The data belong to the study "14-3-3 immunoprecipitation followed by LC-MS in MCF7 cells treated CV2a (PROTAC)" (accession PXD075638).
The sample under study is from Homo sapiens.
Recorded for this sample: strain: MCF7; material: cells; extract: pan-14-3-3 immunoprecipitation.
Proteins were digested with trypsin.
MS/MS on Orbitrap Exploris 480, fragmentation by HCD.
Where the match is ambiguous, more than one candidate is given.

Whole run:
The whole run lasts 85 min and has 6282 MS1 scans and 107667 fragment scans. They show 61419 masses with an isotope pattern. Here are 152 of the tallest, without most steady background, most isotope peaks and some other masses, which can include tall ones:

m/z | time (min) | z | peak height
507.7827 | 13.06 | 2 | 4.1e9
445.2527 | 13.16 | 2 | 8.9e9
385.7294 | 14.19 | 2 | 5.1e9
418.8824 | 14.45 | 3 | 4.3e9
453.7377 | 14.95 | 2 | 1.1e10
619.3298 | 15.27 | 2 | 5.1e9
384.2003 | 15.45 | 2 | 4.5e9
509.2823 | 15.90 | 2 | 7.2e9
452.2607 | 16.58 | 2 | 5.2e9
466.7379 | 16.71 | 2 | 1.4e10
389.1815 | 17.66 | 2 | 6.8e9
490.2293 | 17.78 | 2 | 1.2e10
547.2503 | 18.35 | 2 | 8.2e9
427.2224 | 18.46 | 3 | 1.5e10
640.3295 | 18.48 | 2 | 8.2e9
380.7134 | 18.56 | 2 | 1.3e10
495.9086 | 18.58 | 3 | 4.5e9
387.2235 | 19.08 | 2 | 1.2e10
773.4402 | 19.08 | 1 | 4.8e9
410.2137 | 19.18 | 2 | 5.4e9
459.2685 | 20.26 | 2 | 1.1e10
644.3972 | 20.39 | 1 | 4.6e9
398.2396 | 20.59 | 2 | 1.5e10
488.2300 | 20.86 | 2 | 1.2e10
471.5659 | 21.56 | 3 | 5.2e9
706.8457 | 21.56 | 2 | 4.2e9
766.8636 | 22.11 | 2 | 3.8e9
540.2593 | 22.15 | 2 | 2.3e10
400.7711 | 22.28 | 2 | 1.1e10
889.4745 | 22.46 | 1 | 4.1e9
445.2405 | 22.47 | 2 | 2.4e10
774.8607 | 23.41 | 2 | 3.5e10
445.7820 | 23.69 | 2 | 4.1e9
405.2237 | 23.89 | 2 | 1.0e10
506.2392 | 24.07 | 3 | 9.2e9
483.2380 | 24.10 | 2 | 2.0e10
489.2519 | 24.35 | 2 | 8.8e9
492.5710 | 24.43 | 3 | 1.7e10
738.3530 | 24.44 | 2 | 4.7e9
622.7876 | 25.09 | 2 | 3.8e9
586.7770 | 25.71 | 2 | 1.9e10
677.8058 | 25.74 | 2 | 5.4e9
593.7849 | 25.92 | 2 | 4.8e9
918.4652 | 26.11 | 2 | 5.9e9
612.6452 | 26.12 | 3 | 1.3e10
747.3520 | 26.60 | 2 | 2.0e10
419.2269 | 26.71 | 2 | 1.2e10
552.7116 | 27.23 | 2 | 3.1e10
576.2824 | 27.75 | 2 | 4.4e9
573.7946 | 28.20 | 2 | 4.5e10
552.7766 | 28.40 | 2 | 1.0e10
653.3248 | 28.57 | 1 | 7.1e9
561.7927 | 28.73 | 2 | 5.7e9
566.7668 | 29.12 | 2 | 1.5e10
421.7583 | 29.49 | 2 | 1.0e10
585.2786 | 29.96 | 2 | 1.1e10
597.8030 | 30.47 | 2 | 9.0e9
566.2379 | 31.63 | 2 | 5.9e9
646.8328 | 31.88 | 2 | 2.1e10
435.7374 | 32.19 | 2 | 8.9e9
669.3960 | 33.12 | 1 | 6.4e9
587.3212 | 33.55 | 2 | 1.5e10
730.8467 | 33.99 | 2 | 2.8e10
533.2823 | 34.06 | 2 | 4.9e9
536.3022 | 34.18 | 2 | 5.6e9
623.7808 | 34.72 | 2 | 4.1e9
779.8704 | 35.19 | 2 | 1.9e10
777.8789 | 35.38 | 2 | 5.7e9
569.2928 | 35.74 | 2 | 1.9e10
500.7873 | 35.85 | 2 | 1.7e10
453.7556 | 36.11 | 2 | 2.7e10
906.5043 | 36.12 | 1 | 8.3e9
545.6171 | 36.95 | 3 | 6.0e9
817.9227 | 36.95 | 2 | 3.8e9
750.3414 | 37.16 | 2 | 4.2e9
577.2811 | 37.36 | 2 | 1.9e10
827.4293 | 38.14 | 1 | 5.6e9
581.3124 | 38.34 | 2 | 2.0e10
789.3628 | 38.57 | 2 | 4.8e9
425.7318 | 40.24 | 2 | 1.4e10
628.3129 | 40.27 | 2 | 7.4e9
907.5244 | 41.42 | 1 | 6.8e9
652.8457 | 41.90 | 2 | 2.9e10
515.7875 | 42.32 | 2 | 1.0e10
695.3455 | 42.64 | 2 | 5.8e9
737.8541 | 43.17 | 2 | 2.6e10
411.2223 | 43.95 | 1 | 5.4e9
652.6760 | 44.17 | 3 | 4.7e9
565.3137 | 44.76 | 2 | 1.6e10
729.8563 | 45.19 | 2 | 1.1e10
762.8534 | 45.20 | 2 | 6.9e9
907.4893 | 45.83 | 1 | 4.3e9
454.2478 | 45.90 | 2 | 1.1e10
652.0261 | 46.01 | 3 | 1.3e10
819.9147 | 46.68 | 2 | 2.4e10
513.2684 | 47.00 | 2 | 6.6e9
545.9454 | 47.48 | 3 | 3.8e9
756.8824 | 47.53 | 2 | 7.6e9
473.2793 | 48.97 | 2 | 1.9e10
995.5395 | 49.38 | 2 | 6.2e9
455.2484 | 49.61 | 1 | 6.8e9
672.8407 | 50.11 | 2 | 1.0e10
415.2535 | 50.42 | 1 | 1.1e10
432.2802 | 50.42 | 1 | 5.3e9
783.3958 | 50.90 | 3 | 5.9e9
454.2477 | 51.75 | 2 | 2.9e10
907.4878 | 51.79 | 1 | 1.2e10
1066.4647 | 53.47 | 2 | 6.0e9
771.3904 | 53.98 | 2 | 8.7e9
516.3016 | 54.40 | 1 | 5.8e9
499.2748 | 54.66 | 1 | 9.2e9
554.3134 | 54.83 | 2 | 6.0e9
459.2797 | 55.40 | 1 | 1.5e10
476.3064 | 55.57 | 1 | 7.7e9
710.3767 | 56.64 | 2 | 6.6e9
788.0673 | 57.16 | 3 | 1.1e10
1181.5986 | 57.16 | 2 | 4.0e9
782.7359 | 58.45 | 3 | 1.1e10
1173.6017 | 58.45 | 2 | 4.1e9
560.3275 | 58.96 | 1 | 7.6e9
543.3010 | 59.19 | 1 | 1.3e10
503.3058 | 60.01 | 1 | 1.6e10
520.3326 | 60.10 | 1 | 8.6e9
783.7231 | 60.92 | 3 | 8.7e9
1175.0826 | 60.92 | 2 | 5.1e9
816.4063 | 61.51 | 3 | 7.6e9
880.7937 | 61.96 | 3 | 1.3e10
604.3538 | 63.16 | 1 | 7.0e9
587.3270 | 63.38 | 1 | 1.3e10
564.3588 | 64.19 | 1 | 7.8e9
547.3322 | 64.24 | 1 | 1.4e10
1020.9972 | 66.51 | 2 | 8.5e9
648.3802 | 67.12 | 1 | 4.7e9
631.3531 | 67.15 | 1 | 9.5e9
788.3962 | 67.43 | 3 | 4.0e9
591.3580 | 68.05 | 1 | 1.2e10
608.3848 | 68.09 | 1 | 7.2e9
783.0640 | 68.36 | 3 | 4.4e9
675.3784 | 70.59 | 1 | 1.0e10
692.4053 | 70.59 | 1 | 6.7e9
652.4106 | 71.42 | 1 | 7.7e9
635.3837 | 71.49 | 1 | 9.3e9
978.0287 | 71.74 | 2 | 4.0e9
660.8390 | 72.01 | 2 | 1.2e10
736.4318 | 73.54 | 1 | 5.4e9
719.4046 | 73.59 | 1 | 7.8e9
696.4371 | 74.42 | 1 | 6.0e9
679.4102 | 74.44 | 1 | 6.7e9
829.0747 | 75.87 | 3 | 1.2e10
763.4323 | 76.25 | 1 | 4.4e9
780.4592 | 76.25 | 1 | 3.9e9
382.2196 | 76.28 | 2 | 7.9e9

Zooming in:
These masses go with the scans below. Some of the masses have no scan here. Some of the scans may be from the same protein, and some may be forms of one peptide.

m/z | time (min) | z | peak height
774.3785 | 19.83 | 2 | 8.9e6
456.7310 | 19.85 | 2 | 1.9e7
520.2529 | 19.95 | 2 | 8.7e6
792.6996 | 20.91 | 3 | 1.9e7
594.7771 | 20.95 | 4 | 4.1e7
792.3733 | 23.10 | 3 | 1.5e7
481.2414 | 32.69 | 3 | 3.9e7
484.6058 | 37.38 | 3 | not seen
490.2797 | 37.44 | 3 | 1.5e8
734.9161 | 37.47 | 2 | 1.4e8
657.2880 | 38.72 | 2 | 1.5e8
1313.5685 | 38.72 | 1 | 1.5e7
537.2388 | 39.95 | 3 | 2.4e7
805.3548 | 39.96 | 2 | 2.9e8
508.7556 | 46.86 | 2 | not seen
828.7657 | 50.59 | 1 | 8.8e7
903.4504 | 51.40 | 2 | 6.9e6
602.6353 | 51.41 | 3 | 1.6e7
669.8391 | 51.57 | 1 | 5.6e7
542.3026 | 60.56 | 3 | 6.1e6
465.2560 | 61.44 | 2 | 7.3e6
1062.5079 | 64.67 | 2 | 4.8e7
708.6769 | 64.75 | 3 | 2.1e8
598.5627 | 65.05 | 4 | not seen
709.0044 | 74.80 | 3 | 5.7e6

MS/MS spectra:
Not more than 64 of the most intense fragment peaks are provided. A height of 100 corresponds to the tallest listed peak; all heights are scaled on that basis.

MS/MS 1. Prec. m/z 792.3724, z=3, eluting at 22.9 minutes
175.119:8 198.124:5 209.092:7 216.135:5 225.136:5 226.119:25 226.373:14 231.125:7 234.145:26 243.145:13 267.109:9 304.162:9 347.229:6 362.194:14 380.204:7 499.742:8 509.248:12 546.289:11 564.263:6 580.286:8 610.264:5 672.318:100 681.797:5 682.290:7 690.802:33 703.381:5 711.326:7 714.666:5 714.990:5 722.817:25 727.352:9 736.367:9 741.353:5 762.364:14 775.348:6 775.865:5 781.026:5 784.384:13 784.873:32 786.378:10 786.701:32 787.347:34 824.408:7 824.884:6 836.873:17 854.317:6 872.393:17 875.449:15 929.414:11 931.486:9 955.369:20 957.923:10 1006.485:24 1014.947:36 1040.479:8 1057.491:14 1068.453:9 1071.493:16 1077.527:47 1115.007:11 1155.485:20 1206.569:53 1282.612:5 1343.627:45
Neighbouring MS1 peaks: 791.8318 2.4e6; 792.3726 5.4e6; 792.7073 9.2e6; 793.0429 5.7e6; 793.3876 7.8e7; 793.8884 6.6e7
Sequence: RQAQQDRDEMADEVANGNLSK, firm
Protein: Myosin-14 (MYH14, Q7Z406)
Assigned peaks: {"1014.947": "b18++", "787.347": "b13++", "786.701": "precursor-NH3+++", "234.145": "y2", "722.817": "b12++", "872.393": "b15++", "836.873": "b14++", "1071.493": "b19++", "929.414": "b16++", "1115.007": "b20++", "957.923": "b17++", "786.378": "precursor-H2O+++", "727.352": "b6", "931.486": "y9", "499.742": "b8++", "824.884": "y15++", "347.229": "y3", "564.263": "b9++", "216.135": "y2-H2O", "703.381": "y7"}

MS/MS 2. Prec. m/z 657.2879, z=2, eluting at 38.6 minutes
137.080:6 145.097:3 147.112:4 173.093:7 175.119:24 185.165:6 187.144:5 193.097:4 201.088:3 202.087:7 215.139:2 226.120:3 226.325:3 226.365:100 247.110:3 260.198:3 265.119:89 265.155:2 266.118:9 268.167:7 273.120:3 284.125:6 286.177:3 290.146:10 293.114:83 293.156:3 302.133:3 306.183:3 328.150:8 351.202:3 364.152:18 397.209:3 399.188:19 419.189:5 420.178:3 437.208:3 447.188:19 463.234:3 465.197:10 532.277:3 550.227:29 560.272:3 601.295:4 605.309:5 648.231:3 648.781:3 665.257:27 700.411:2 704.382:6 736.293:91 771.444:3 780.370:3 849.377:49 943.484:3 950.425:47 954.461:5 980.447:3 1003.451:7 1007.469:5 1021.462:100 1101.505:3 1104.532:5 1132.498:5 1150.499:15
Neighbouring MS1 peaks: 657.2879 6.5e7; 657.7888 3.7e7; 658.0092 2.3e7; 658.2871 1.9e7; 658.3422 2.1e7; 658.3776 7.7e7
Sequence: YEATIADMEDR, firm
Protein: Myosin-14 (MYH14, Q7Z406)
Assigned peaks: {"1021.462": "y9", "736.293": "y6", "265.119": "a2", "293.114": "b2", "849.377": "y7", "950.425": "y8", "550.227": "y4", "665.257": "y5", "175.119": "y1", "447.188": "b4-H2O", "364.152": "b3", "1150.499": "y10", "290.146": "y2", "465.197": "b4", "1003.451": "y9-H2O", "268.167": "int. ATI-H2O", "173.093": "int. AT", "284.125": "int. EAT-H2O", "1132.498": "y10-H2O", "419.189": "y3", "187.144": "int. TI-CO", "302.133": "int. EAT", "286.177": "int. ATI", "273.120": "y2-NH3", "201.088": "int. EA", "560.272": "b5-H2O", "145.097": "int. AT-CO", "648.231": "y5-NH3", "215.139": "int. TI"}

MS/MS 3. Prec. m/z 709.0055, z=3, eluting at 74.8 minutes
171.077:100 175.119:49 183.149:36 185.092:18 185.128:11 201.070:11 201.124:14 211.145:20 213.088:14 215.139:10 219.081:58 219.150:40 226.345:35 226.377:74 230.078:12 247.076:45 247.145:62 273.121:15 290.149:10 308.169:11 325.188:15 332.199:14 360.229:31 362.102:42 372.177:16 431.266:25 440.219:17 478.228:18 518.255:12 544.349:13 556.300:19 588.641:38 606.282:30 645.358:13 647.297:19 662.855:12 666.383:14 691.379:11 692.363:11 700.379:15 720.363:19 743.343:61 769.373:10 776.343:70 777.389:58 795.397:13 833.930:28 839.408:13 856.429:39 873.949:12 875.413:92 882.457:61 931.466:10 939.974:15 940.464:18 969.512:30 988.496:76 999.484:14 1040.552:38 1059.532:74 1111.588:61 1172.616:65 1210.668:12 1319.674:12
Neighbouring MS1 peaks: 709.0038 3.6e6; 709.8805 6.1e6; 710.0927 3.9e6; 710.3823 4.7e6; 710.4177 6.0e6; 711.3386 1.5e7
Sequence: N[Deamidated]MDPLNDNVAALLHQSTDR, good
Protein: Myosin-14 (MYH14, Q7Z406)
Assigned peaks: {"1111.588": "y10", "882.457": "y16++", "743.343": "y6", "777.389": "y14++", "219.081": "a2", "175.119": "y1", "247.076": "b2", "362.102": "b3", "856.429": "y7", "1040.552": "y9", "588.641": "y16+++", "183.149": "int. PL-CO", "606.282": "y5", "969.512": "y8", "833.930": "y15++", "211.145": "int. PL", "720.363": "y13++", "556.300": "y10++", "185.092": "int. DP-CO", "478.228": "y4", "372.177": "y6++", "273.121": "y2-NH3", "325.188": "int. PLN", "939.974": "y17++", "213.088": "int. DP", "839.408": "y7-NH3", "662.855": "y12++", "230.078": "int. ND", "873.949": "y16-NH3++", "1210.668": "y11", "185.128": "int. AL", "931.466": "y17-NH3++", "290.149": "y2"}

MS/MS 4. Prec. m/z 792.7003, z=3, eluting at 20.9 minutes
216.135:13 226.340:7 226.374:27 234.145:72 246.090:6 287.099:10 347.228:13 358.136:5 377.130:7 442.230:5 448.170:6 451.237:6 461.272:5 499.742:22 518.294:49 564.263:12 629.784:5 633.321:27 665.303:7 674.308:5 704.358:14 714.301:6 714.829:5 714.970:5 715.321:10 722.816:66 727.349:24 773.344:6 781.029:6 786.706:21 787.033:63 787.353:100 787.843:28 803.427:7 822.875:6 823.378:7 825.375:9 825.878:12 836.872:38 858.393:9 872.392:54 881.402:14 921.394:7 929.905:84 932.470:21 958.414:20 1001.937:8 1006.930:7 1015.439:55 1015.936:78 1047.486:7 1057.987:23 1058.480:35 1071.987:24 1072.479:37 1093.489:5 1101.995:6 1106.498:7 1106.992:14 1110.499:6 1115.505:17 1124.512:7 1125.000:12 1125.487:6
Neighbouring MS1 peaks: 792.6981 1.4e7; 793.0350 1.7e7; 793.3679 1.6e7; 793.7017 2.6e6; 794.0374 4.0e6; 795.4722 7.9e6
Against scan 1, the neutral mass is about 0.98 Da heavier. Shared peaks include that scan's b6, b8++, b9++, b12++, b14++, b15++, y2 and y3. Moved by the same mass, divided by the ion's charge: that scan's b16++ to 929.905, b17++ to 958.414, b18++ to 1015.439, b19++ to 1071.987, y7 to 704.358.
Sequence: RQAQQDRDEMADEVAN[Deamidated]GNLSK, firm
Protein: Myosin-14 (MYH14, Q7Z406)
Assigned peaks: {"929.905": "b16++", "1015.936": "b18++ isotope", "234.145": "y2", "722.816": "b12++", "787.033": "precursor-NH3+++", "1015.439": "b18++", "872.392": "b15++", "518.294": "y5", "836.872": "b14++", "633.321": "y6", "727.349": "b6", "1071.987": "b19++", "499.742": "b8++", "932.470": "y9", "958.414": "b17++", "1106.992": "b20-NH3++", "704.358": "y7", "216.135": "y2-H2O", "347.228": "y3", "564.263": "b9++", "825.878": "y15++ isotope", "287.099": "int. N[Deamidated]GN", "825.375": "y15++", "1001.937": "y18-H2O++", "803.427": "y8", "665.303": "b11++", "1006.930": "b18-NH3++", "1106.498": "b20-H2O++", "921.394": "b16-NH3++", "1110.499": "y20++", "714.301": "b12-NH3++", "442.230": "b7++", "461.272": "y4", "358.136": "int. AN[Deamidated]GN", "629.784": "b10++"}

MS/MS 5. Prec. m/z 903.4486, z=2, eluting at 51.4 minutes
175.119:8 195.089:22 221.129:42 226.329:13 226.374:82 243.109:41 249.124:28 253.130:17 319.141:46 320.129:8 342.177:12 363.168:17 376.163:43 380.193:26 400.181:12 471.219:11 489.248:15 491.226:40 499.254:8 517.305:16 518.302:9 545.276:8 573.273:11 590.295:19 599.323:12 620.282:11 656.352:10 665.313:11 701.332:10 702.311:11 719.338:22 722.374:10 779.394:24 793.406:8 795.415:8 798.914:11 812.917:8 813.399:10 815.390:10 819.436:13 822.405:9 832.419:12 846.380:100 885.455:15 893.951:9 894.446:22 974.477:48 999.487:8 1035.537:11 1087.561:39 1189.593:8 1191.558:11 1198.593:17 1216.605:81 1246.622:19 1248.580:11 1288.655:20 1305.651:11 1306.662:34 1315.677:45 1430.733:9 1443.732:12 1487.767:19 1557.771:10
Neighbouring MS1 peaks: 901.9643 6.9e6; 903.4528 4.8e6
Sequence: TFNQVEIKPEMIGHY, firm
Protein: Small ribosomal subunit protein uS19 (RPS15, P62841)
Assigned peaks: {"846.380": "y7", "1216.605": "y10", "974.477": "y8", "319.141": "y2", "1315.677": "y11", "376.163": "y3", "221.129": "a2", "243.109": "int. NQ", "491.226": "b4", "1087.561": "y9", "249.124": "b2", "779.394": "y13++", "195.089": "int. GH", "719.338": "b6", "894.446": "precursor-H2O++", "1487.767": "b13", "590.295": "b5", "363.168": "b3", "1198.593": "y10-H2O", "489.248": "y4", "832.419": "b7", "342.177": "int. NQV", "1443.732": "y12", "620.282": "y5", "573.273": "b5-NH3", "471.219": "int. NQVE", "665.313": "int. PEMIGH", "702.311": "b6-NH3", "701.332": "b6-H2O", "1557.771": "y13", "722.374": "y12++", "815.390": "b7-NH3", "1430.733": "b12", "812.917": "b14++"}

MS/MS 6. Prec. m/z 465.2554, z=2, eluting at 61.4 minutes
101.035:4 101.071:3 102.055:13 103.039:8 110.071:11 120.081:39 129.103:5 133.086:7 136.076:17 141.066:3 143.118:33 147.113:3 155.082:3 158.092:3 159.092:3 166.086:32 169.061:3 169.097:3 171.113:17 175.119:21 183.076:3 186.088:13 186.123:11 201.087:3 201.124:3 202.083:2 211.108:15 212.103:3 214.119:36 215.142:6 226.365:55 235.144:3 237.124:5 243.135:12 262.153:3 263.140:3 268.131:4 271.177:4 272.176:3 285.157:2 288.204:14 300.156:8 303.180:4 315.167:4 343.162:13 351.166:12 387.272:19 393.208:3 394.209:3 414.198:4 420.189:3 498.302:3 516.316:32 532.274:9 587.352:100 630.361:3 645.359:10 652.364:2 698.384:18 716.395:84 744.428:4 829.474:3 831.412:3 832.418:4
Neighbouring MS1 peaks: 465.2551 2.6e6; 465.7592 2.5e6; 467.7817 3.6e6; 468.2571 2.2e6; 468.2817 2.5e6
Sequence: [Carbamyl]-GLEAEVLR, good
Protein: Myosin-14 (MYH14, Q7Z406)
Assigned peaks: {"587.352": "y5", "716.395": "y6", "214.119": "b2", "516.316": "y4", "175.119": "y1", "387.272": "y3", "698.384": "y6-H2O", "288.204": "y2", "343.162": "b3", "102.055": "immonium E", "243.135": "int. LE", "186.123": "a2", "300.156": "int. AEV", "101.035": "b1", "414.198": "b4", "315.167": "a3", "271.177": "y2-NH3", "829.474": "y7", "158.092": "y1-NH3", "201.087": "int. EA", "498.302": "y4-H2O", "183.076": "int. EA-H2O"}

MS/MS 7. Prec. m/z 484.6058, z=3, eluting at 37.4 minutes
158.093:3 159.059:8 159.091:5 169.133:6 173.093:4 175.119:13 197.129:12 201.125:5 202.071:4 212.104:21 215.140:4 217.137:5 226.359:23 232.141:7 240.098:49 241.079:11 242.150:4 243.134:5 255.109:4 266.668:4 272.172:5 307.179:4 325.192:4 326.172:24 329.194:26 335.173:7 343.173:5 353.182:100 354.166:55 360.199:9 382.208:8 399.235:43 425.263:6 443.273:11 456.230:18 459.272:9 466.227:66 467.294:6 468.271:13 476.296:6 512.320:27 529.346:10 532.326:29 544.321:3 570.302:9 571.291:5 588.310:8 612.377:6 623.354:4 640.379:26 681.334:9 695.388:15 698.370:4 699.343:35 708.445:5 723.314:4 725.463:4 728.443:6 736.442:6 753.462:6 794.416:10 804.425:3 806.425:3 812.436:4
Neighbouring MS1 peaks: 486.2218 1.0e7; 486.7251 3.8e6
Sequence: RLELQLQ[Ammonia-loss]EVQGR, fair
Protein: Myosin-14 (MYH14, Q7Z406), if the peptide is right
Assigned peaks: {"353.182": "int. QLQ[Ammonia-loss]", "354.166": "int. LQ[Ammonia-loss]E", "399.235": "b3", "699.343": "y6", "512.320": "b4", "640.379": "b5", "175.119": "y1", "794.416": "y7-H2O", "459.272": "y4", "681.334": "y6-H2O", "360.199": "y3", "570.302": "y5-H2O", "588.310": "y5", "382.208": "b3-NH3", "232.141": "y2", "736.442": "b6-NH3", "753.462": "b6", "343.173": "y3-NH3", "623.354": "b5-NH3", "812.436": "y7", "725.463": "a6", "158.093": "y1-NH3"}

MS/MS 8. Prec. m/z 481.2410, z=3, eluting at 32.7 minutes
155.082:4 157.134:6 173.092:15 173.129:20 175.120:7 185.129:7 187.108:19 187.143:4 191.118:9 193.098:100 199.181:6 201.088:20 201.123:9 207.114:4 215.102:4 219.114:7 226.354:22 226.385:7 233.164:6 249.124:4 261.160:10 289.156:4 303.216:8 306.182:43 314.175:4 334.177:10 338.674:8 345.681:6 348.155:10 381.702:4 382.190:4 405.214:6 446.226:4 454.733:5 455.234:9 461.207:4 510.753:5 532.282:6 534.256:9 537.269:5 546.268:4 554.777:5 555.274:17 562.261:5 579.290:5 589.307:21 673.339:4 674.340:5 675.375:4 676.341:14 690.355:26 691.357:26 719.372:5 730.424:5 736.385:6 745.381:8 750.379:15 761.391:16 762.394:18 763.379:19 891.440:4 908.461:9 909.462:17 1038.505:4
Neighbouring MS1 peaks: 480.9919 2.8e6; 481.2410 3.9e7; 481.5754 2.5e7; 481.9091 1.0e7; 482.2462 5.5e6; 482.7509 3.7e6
Sequence: unidentified

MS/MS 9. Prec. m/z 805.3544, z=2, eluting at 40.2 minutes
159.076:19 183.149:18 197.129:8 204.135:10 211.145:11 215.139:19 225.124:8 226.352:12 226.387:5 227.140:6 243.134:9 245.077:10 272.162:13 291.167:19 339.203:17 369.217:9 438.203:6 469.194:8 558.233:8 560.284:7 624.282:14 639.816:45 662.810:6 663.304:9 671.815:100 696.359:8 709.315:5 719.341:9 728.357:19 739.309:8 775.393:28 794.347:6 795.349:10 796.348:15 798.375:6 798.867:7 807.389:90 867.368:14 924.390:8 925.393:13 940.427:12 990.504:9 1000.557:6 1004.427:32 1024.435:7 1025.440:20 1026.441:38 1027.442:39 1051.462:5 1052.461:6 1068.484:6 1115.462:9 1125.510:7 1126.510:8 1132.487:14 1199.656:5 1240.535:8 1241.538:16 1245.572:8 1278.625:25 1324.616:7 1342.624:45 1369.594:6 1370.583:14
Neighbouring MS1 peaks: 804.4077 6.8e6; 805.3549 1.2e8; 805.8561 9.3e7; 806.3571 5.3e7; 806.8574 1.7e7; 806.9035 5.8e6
Sequence: ELEDVTESAESMNR, tentative
Protein: Myosin-14 (MYH14, Q7Z406), if the peptide is right
Assigned peaks: {"215.139": "a2", "796.348": "precursor-H2O++", "243.134": "b2", "469.194": "b4-H2O", "225.124": "b2-H2O", "1024.435": "y9", "794.347": "y7"}

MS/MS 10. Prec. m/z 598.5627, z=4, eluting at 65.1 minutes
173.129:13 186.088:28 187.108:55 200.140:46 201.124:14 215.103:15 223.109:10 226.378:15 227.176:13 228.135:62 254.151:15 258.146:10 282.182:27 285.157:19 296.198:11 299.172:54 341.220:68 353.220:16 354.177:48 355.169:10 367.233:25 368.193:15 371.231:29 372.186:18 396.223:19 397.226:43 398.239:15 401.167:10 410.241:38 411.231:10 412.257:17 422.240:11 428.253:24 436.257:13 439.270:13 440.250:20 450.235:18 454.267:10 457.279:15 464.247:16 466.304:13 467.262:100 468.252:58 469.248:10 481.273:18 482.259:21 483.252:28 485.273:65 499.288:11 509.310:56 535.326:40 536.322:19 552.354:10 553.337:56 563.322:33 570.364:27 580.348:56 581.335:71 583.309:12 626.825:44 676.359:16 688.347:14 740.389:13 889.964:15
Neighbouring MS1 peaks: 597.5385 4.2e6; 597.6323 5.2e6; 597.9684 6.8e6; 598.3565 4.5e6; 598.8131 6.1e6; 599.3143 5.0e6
Sequence: DVEGIVGLEQVSSLGDGPPGGRPR, good
Protein: Myosin-14 (MYH14, Q7Z406)
Assigned peaks: {"187.108": "a2", "626.825": "y13++", "397.226": "y8++", "483.252": "y10++", "676.359": "y14++", "215.103": "b2", "889.964": "y18++", "740.389": "y15++", "583.309": "y12++", "401.167": "b4"}

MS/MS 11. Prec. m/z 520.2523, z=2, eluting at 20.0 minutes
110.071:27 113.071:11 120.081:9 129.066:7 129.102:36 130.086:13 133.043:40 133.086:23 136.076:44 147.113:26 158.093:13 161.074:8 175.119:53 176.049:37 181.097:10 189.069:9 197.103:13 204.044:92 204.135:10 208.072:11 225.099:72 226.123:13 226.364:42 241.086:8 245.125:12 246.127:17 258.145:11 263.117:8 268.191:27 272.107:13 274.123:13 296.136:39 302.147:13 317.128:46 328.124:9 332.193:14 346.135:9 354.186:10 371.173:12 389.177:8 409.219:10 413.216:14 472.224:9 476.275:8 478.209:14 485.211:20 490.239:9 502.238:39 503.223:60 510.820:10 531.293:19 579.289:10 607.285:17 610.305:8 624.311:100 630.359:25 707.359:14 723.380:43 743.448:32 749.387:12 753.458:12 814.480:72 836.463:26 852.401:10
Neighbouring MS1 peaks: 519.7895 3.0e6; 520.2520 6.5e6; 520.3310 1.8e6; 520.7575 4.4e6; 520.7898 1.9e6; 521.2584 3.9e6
Sequence: [Carbamyl]-C[Carbamidomethyl]IVPNHEK, good
Protein: Myosin-14 (MYH14, Q7Z406)
Assigned peaks: {"624.311": "y5", "204.044": "b1", "317.128": "b2", "723.380": "y6", "133.043": "immonium C(cam)", "176.049": "a1", "129.102": "y1-H2O", "110.071": "immonium H", "836.463": "y7", "147.113": "y1", "607.285": "y5-NH3", "413.216": "y3", "130.086": "y1-NH3", "258.145": "y2-H2O"}

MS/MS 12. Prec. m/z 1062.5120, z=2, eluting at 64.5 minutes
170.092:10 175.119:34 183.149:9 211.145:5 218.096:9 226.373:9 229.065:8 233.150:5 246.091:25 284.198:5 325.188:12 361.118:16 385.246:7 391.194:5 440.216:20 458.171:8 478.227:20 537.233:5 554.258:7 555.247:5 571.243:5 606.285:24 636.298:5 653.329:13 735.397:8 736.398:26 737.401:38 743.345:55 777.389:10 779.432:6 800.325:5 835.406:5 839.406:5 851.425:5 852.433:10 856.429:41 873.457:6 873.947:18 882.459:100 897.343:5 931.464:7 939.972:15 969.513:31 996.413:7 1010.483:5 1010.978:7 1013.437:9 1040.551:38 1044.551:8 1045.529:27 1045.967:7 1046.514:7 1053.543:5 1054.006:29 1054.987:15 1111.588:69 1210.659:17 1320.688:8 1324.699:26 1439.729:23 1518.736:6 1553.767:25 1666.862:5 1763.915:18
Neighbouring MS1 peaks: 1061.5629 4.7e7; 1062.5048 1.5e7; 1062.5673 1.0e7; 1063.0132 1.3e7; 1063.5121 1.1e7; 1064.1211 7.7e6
Against scan 3, this peptide measures about 0.99 Da lighter. Recurring here: scan 3's y7, y8, y9, y10, y11, y14++, y16++ and y17++. Moved by the same mass: scan 3's b2 to 246.091, b3 to 361.118.
Sequence: NMDPLNDNVAALLHQSTDR, firm
Protein: Myosin-14 (MYH14, Q7Z406)
Assigned peaks: {"882.459": "y16++", "1111.588": "y10", "743.345": "y6", "856.429": "y7", "1040.551": "y9", "175.119": "y1", "969.513": "y8", "1054.006": "precursor-NH3++", "1324.699": "y12", "246.091": "b2", "1553.767": "y14", "606.285": "y5", "1439.729": "y13", "440.216": "int. DPLN", "478.227": "y4", "1763.915": "y16", "873.947": "y16-NH3++", "1210.659": "y11", "361.118": "b3", "939.972": "y17++", "653.329": "int. PLNDNV", "325.188": "int. PLN", "777.389": "y14++", "218.096": "a2", "183.149": "int. PL-CO", "1013.437": "b9", "458.171": "b4", "229.065": "b2-NH3", "996.413": "b9-NH3", "931.464": "y17-NH3++", "554.258": "int. PLNDN", "873.457": "y16-H2O++", "1518.736": "b14", "1666.862": "y15", "800.325": "b7", "211.145": "int. PL", "391.194": "y3", "839.406": "y7-NH3", "897.343": "b8-NH3"}

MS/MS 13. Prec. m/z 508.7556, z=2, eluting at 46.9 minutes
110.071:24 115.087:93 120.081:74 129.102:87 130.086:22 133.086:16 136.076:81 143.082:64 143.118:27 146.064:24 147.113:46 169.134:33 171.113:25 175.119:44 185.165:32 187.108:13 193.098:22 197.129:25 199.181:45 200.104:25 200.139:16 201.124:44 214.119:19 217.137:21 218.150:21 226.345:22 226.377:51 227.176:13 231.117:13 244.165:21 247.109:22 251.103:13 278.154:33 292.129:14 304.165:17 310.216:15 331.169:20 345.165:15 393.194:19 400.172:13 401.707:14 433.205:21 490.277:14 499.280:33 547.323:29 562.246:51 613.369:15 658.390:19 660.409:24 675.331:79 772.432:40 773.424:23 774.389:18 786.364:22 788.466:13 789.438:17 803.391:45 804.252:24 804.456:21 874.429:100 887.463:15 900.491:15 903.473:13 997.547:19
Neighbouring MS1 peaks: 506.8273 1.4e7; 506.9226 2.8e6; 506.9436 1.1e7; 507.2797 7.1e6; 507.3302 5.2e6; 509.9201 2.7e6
Sequence: [Carbamyl]-VAQLEEER, good
Protein: Myosin-14 (MYH14, Q7Z406) (or a close relative)
Assigned peaks: {"874.429": "y7", "115.087": "a1", "675.331": "y5", "143.082": "b1", "562.246": "y4", "803.391": "y6", "175.119": "y1", "786.364": "y6-NH3", "433.205": "y3", "393.194": "y6-H2O++", "214.119": "b2", "304.165": "y2"}

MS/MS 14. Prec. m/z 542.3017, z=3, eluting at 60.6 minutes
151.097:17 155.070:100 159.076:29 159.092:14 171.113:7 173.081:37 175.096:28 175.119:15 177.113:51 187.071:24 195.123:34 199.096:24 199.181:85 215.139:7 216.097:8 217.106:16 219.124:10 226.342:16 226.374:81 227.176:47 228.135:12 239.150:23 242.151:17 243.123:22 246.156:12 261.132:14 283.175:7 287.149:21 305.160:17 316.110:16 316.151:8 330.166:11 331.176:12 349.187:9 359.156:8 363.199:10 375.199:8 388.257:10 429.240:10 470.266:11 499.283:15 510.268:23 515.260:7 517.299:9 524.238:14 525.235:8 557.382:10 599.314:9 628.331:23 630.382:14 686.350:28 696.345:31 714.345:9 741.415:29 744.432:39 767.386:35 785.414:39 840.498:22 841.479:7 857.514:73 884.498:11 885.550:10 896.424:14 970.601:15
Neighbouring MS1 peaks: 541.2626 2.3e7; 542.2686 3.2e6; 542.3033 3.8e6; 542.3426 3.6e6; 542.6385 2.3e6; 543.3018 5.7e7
Sequence: KQELELVVSE[Dehydrated]LEAR, tentative; else KQELELVVS[Dehydrated]ELEAR, speculative; else KQELELVVSELE[Dehydrated]AR, speculative
The site of the modification is ambiguous.
Protein: Myosin-14 (MYH14, Q7Z406)
Assigned peaks (top candidate): {"785.414": "y7", "741.415": "b6", "686.350": "y6", "239.150": "b2-H2O", "628.331": "b5", "499.283": "b4", "175.119": "y1", "246.156": "y2", "470.266": "y4-H2O", "599.314": "y5", "375.199": "y3"}

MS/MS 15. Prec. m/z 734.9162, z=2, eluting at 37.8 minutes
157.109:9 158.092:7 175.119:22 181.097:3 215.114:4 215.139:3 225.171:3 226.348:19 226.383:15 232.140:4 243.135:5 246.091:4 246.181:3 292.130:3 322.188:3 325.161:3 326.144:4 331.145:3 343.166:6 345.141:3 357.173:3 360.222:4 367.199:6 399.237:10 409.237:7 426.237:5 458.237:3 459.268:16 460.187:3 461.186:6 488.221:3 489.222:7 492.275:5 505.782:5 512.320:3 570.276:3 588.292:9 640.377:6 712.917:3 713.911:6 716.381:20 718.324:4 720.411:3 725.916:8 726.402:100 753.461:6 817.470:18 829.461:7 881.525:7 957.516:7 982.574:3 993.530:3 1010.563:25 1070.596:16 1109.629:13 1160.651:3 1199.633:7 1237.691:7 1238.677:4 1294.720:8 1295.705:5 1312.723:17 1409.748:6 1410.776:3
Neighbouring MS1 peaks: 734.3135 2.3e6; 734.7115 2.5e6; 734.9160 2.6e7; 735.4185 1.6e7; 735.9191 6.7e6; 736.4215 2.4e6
Sequence: RLELQLQEVQGR, firm
Protein: Myosin-14 (MYH14, Q7Z406)
Assigned peaks: {"726.402": "precursor-NH3++", "1010.563": "b8", "175.119": "y1", "1312.723": "y11", "459.268": "y4", "1070.596": "y9", "1109.629": "b9", "399.237": "b3", "157.109": "y1-H2O", "1294.720": "b11", "725.916": "precursor-H2O++", "158.092": "y1-NH3", "881.525": "b7", "1199.633": "y10", "829.461": "y7", "1237.691": "b10", "957.516": "y8", "753.461": "b6", "640.377": "b5", "243.135": "int. LE", "505.782": "b8++", "1295.705": "y11-NH3", "215.114": "y2-NH3", "232.140": "y2", "982.574": "a8", "512.320": "b4", "993.530": "b8-NH3", "215.139": "int. LE-CO"}

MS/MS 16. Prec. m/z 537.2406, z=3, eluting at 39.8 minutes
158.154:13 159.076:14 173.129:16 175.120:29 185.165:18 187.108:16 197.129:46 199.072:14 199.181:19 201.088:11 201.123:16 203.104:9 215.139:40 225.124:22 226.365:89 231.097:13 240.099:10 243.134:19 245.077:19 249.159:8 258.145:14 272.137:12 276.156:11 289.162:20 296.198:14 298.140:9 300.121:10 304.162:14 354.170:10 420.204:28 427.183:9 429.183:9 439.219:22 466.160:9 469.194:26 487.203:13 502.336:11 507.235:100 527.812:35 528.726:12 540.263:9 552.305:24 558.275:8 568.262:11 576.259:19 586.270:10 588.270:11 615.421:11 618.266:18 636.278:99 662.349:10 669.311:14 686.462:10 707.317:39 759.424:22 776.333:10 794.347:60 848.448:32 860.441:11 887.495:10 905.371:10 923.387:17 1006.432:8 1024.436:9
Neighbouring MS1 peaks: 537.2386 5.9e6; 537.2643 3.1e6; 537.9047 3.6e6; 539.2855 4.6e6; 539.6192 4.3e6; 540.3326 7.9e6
Sequence: ELEDVTESAESMNR, firm
Protein: Myosin-14 (MYH14, Q7Z406)
Assigned peaks: {"507.235": "y4", "636.278": "y5", "794.347": "y7", "215.139": "a2", "707.317": "y6", "175.120": "y1", "420.204": "y3", "469.194": "b4-H2O", "225.124": "b2-H2O", "289.162": "y2", "245.077": "int. ED", "243.134": "b2", "618.266": "y5-H2O", "923.387": "y8", "201.123": "int. VT", "173.129": "int. VT-CO", "159.076": "int. SA", "669.311": "b6-H2O", "487.203": "b4", "231.097": "int. TE", "272.137": "y2-NH3", "201.088": "int. AE", "568.262": "b5-H2O", "905.371": "y8-H2O", "776.333": "y7-H2O", "586.270": "b5", "354.170": "b3-H2O", "1024.436": "y9", "203.104": "int. TE-CO", "558.275": "a5", "1006.432": "y9-H2O"}

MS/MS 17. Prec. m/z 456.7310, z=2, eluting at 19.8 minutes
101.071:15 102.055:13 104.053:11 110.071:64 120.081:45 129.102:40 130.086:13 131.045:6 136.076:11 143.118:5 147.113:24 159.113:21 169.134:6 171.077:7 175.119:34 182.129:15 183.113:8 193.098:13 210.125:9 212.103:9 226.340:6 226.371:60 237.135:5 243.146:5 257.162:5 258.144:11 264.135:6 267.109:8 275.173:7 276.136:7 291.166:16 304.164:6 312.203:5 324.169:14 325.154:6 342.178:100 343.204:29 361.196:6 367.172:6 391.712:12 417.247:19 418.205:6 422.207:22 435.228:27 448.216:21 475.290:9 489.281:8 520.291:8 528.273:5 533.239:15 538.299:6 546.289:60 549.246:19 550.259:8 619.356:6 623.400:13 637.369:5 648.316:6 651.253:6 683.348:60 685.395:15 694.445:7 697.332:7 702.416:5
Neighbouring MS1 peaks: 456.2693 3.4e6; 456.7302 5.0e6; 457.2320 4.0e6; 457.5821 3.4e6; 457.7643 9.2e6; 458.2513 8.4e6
Sequence: [Carbamyl]-SVHELER, good
Protein: Myosin-14 (MYH14, Q7Z406)
Assigned peaks: {"342.178": "y5++", "110.071": "immonium H", "683.348": "y5", "546.289": "y4", "175.119": "y1", "448.216": "precursor-NH3++", "417.247": "y3", "102.055": "immonium E", "391.712": "y6++", "212.103": "b2-H2O", "304.164": "y2", "367.172": "b3", "131.045": "b1", "528.273": "y4-H2O"}

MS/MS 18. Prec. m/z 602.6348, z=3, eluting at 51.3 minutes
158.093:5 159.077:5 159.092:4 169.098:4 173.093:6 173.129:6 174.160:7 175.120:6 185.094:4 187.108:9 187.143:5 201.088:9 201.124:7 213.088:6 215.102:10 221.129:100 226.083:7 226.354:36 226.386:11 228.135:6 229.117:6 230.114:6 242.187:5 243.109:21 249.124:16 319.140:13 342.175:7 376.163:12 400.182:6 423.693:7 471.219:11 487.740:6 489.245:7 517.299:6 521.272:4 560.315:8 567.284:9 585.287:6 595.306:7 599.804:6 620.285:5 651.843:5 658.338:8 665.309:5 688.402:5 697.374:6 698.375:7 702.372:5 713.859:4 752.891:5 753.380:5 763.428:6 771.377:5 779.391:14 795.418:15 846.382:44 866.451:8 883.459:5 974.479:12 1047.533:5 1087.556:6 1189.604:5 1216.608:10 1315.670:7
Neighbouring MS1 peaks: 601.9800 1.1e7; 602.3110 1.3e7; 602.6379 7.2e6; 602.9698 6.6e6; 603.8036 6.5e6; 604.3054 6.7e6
Same neutral mass as scan 5, in a different charge state and at about the same time. Shared peaks include scan 5's y4, y5, y7, y8, y9, y10, y11 and y13++.
Sequence: TFNQVEIKPEMIGHY, firm
Protein: Small ribosomal subunit protein uS19 (RPS15, P62841)
Assigned peaks: {"221.129": "a2", "846.382": "y7", "243.109": "int. NQ", "249.124": "b2", "779.391": "y13++", "319.140": "y2", "376.163": "y3", "974.479": "y8", "471.219": "int. NQVE", "1216.608": "y10", "658.338": "y11++", "201.124": "int. VE-CO", "423.693": "y7++", "489.245": "y4", "342.175": "int. NQV", "1315.670": "y11", "1087.556": "y9", "229.117": "int. VE", "487.740": "y8++", "228.135": "int. QV", "599.804": "y10-H2O++", "620.285": "y5", "665.309": "int. PEMIGH", "242.187": "int. IK", "713.859": "y12-NH3++"}

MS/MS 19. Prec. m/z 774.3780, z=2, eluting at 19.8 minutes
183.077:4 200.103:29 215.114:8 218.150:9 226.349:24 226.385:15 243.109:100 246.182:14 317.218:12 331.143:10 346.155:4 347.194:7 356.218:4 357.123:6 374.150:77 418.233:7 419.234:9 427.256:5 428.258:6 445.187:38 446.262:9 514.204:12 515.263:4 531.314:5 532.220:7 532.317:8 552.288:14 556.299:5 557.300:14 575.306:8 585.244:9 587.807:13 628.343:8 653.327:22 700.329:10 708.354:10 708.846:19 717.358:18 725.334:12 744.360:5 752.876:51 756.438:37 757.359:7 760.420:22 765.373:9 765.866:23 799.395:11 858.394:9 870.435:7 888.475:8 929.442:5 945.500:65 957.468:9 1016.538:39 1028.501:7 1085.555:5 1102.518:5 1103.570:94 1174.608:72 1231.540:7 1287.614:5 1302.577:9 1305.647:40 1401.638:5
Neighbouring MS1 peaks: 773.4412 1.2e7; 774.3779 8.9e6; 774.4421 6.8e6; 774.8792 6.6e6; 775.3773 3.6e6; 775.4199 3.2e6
Sequence: [Carbamyl]-AQMASAGQGKEEAVK, good
Protein: Myosin-14 (MYH14, Q7Z406)
Assigned peaks: {"243.109": "b2", "1103.570": "y11", "374.150": "b3", "1174.608": "y12", "945.500": "y9", "1305.647": "y13", "1016.538": "y10", "445.187": "b4", "765.866": "precursor-NH3++", "760.420": "y7", "653.327": "y13++", "708.846": "y14-NH3++", "717.358": "y14++", "246.182": "y2", "552.288": "y11++", "587.807": "y12++", "514.204": "b5-H2O", "317.218": "y3", "331.143": "int. QMA", "708.354": "y14-H2O++", "446.262": "y4", "585.244": "b6-H2O", "765.373": "precursor-H2O++", "1302.577": "b13", "215.114": "a2", "575.306": "y5", "888.475": "y8", "1231.540": "b12", "532.220": "b5", "357.123": "b3-NH3", "1401.638": "b14", "1085.555": "y11-H2O", "346.155": "a3"}

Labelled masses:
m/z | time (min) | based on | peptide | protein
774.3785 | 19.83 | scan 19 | [Carbamyl]-AQMASAGQGKEEAVK | MYH14
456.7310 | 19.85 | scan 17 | [Carbamyl]-SVHELER | MYH14
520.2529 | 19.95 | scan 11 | [Carbamyl]-C[Carbamidomethyl]IVPNHEK | MYH14
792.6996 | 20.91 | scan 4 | RQAQQDRDEMADEVAN[Deamidated]GNLSK | MYH14
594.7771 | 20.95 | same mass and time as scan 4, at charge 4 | RQAQQDRDEMADEVAN[Deamidated]GNLSK | MYH14
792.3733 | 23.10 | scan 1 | RQAQQDRDEMADEVANGNLSK | MYH14
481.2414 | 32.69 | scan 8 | unknown | -
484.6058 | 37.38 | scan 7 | RLELQLQ[Ammonia-loss]EVQGR (uncertain) | MYH14, if the peptide is right
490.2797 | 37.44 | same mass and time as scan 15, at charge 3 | RLELQLQEVQGR | MYH14
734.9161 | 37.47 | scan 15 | RLELQLQEVQGR | MYH14
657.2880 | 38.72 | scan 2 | YEATIADMEDR | MYH14
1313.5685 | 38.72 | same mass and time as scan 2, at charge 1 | YEATIADMEDR | MYH14
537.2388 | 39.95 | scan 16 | ELEDVTESAESMNR | MYH14
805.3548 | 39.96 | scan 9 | ELEDVTESAESMNR (uncertain) | MYH14, if the peptide is right
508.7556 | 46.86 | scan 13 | [Carbamyl]-VAQLEEER | MYH14 (or a close relative)
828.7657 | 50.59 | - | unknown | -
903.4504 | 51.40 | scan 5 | TFNQVEIKPEMIGHY | RPS15
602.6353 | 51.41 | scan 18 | TFNQVEIKPEMIGHY | RPS15
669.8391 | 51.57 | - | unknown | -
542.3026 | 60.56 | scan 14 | KQELELVVSE[Dehydrated]LEAR (site uncertain) | MYH14
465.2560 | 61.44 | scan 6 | [Carbamyl]-GLEAEVLR | MYH14
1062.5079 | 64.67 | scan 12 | NMDPLNDNVAALLHQSTDR | MYH14
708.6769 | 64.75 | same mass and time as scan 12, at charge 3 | NMDPLNDNVAALLHQSTDR | MYH14
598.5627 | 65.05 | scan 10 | DVEGIVGLEQVSSLGDGPPGGRPR | MYH14
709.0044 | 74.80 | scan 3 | N[Deamidated]MDPLNDNVAALLHQSTDR | MYH14

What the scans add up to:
- Scans 1, 2, 3, 4, 6, 10, 11, 12, 13, 14, 15, 16, 17 and 19: 12 peptides of Myosin-14 (MYH14, Q7Z406). These scans cover residues 614-632, 640-663, 695-702, 899-906, 934-947, 1049-1059, 1273-1284, 1543-1549, 1648-1662, 1701-1708, 1721-1741 and 1923-1936 of its 1995 residues. 1 of the peptides could also come from a close relative. Scans 7 and 9 may belong here too.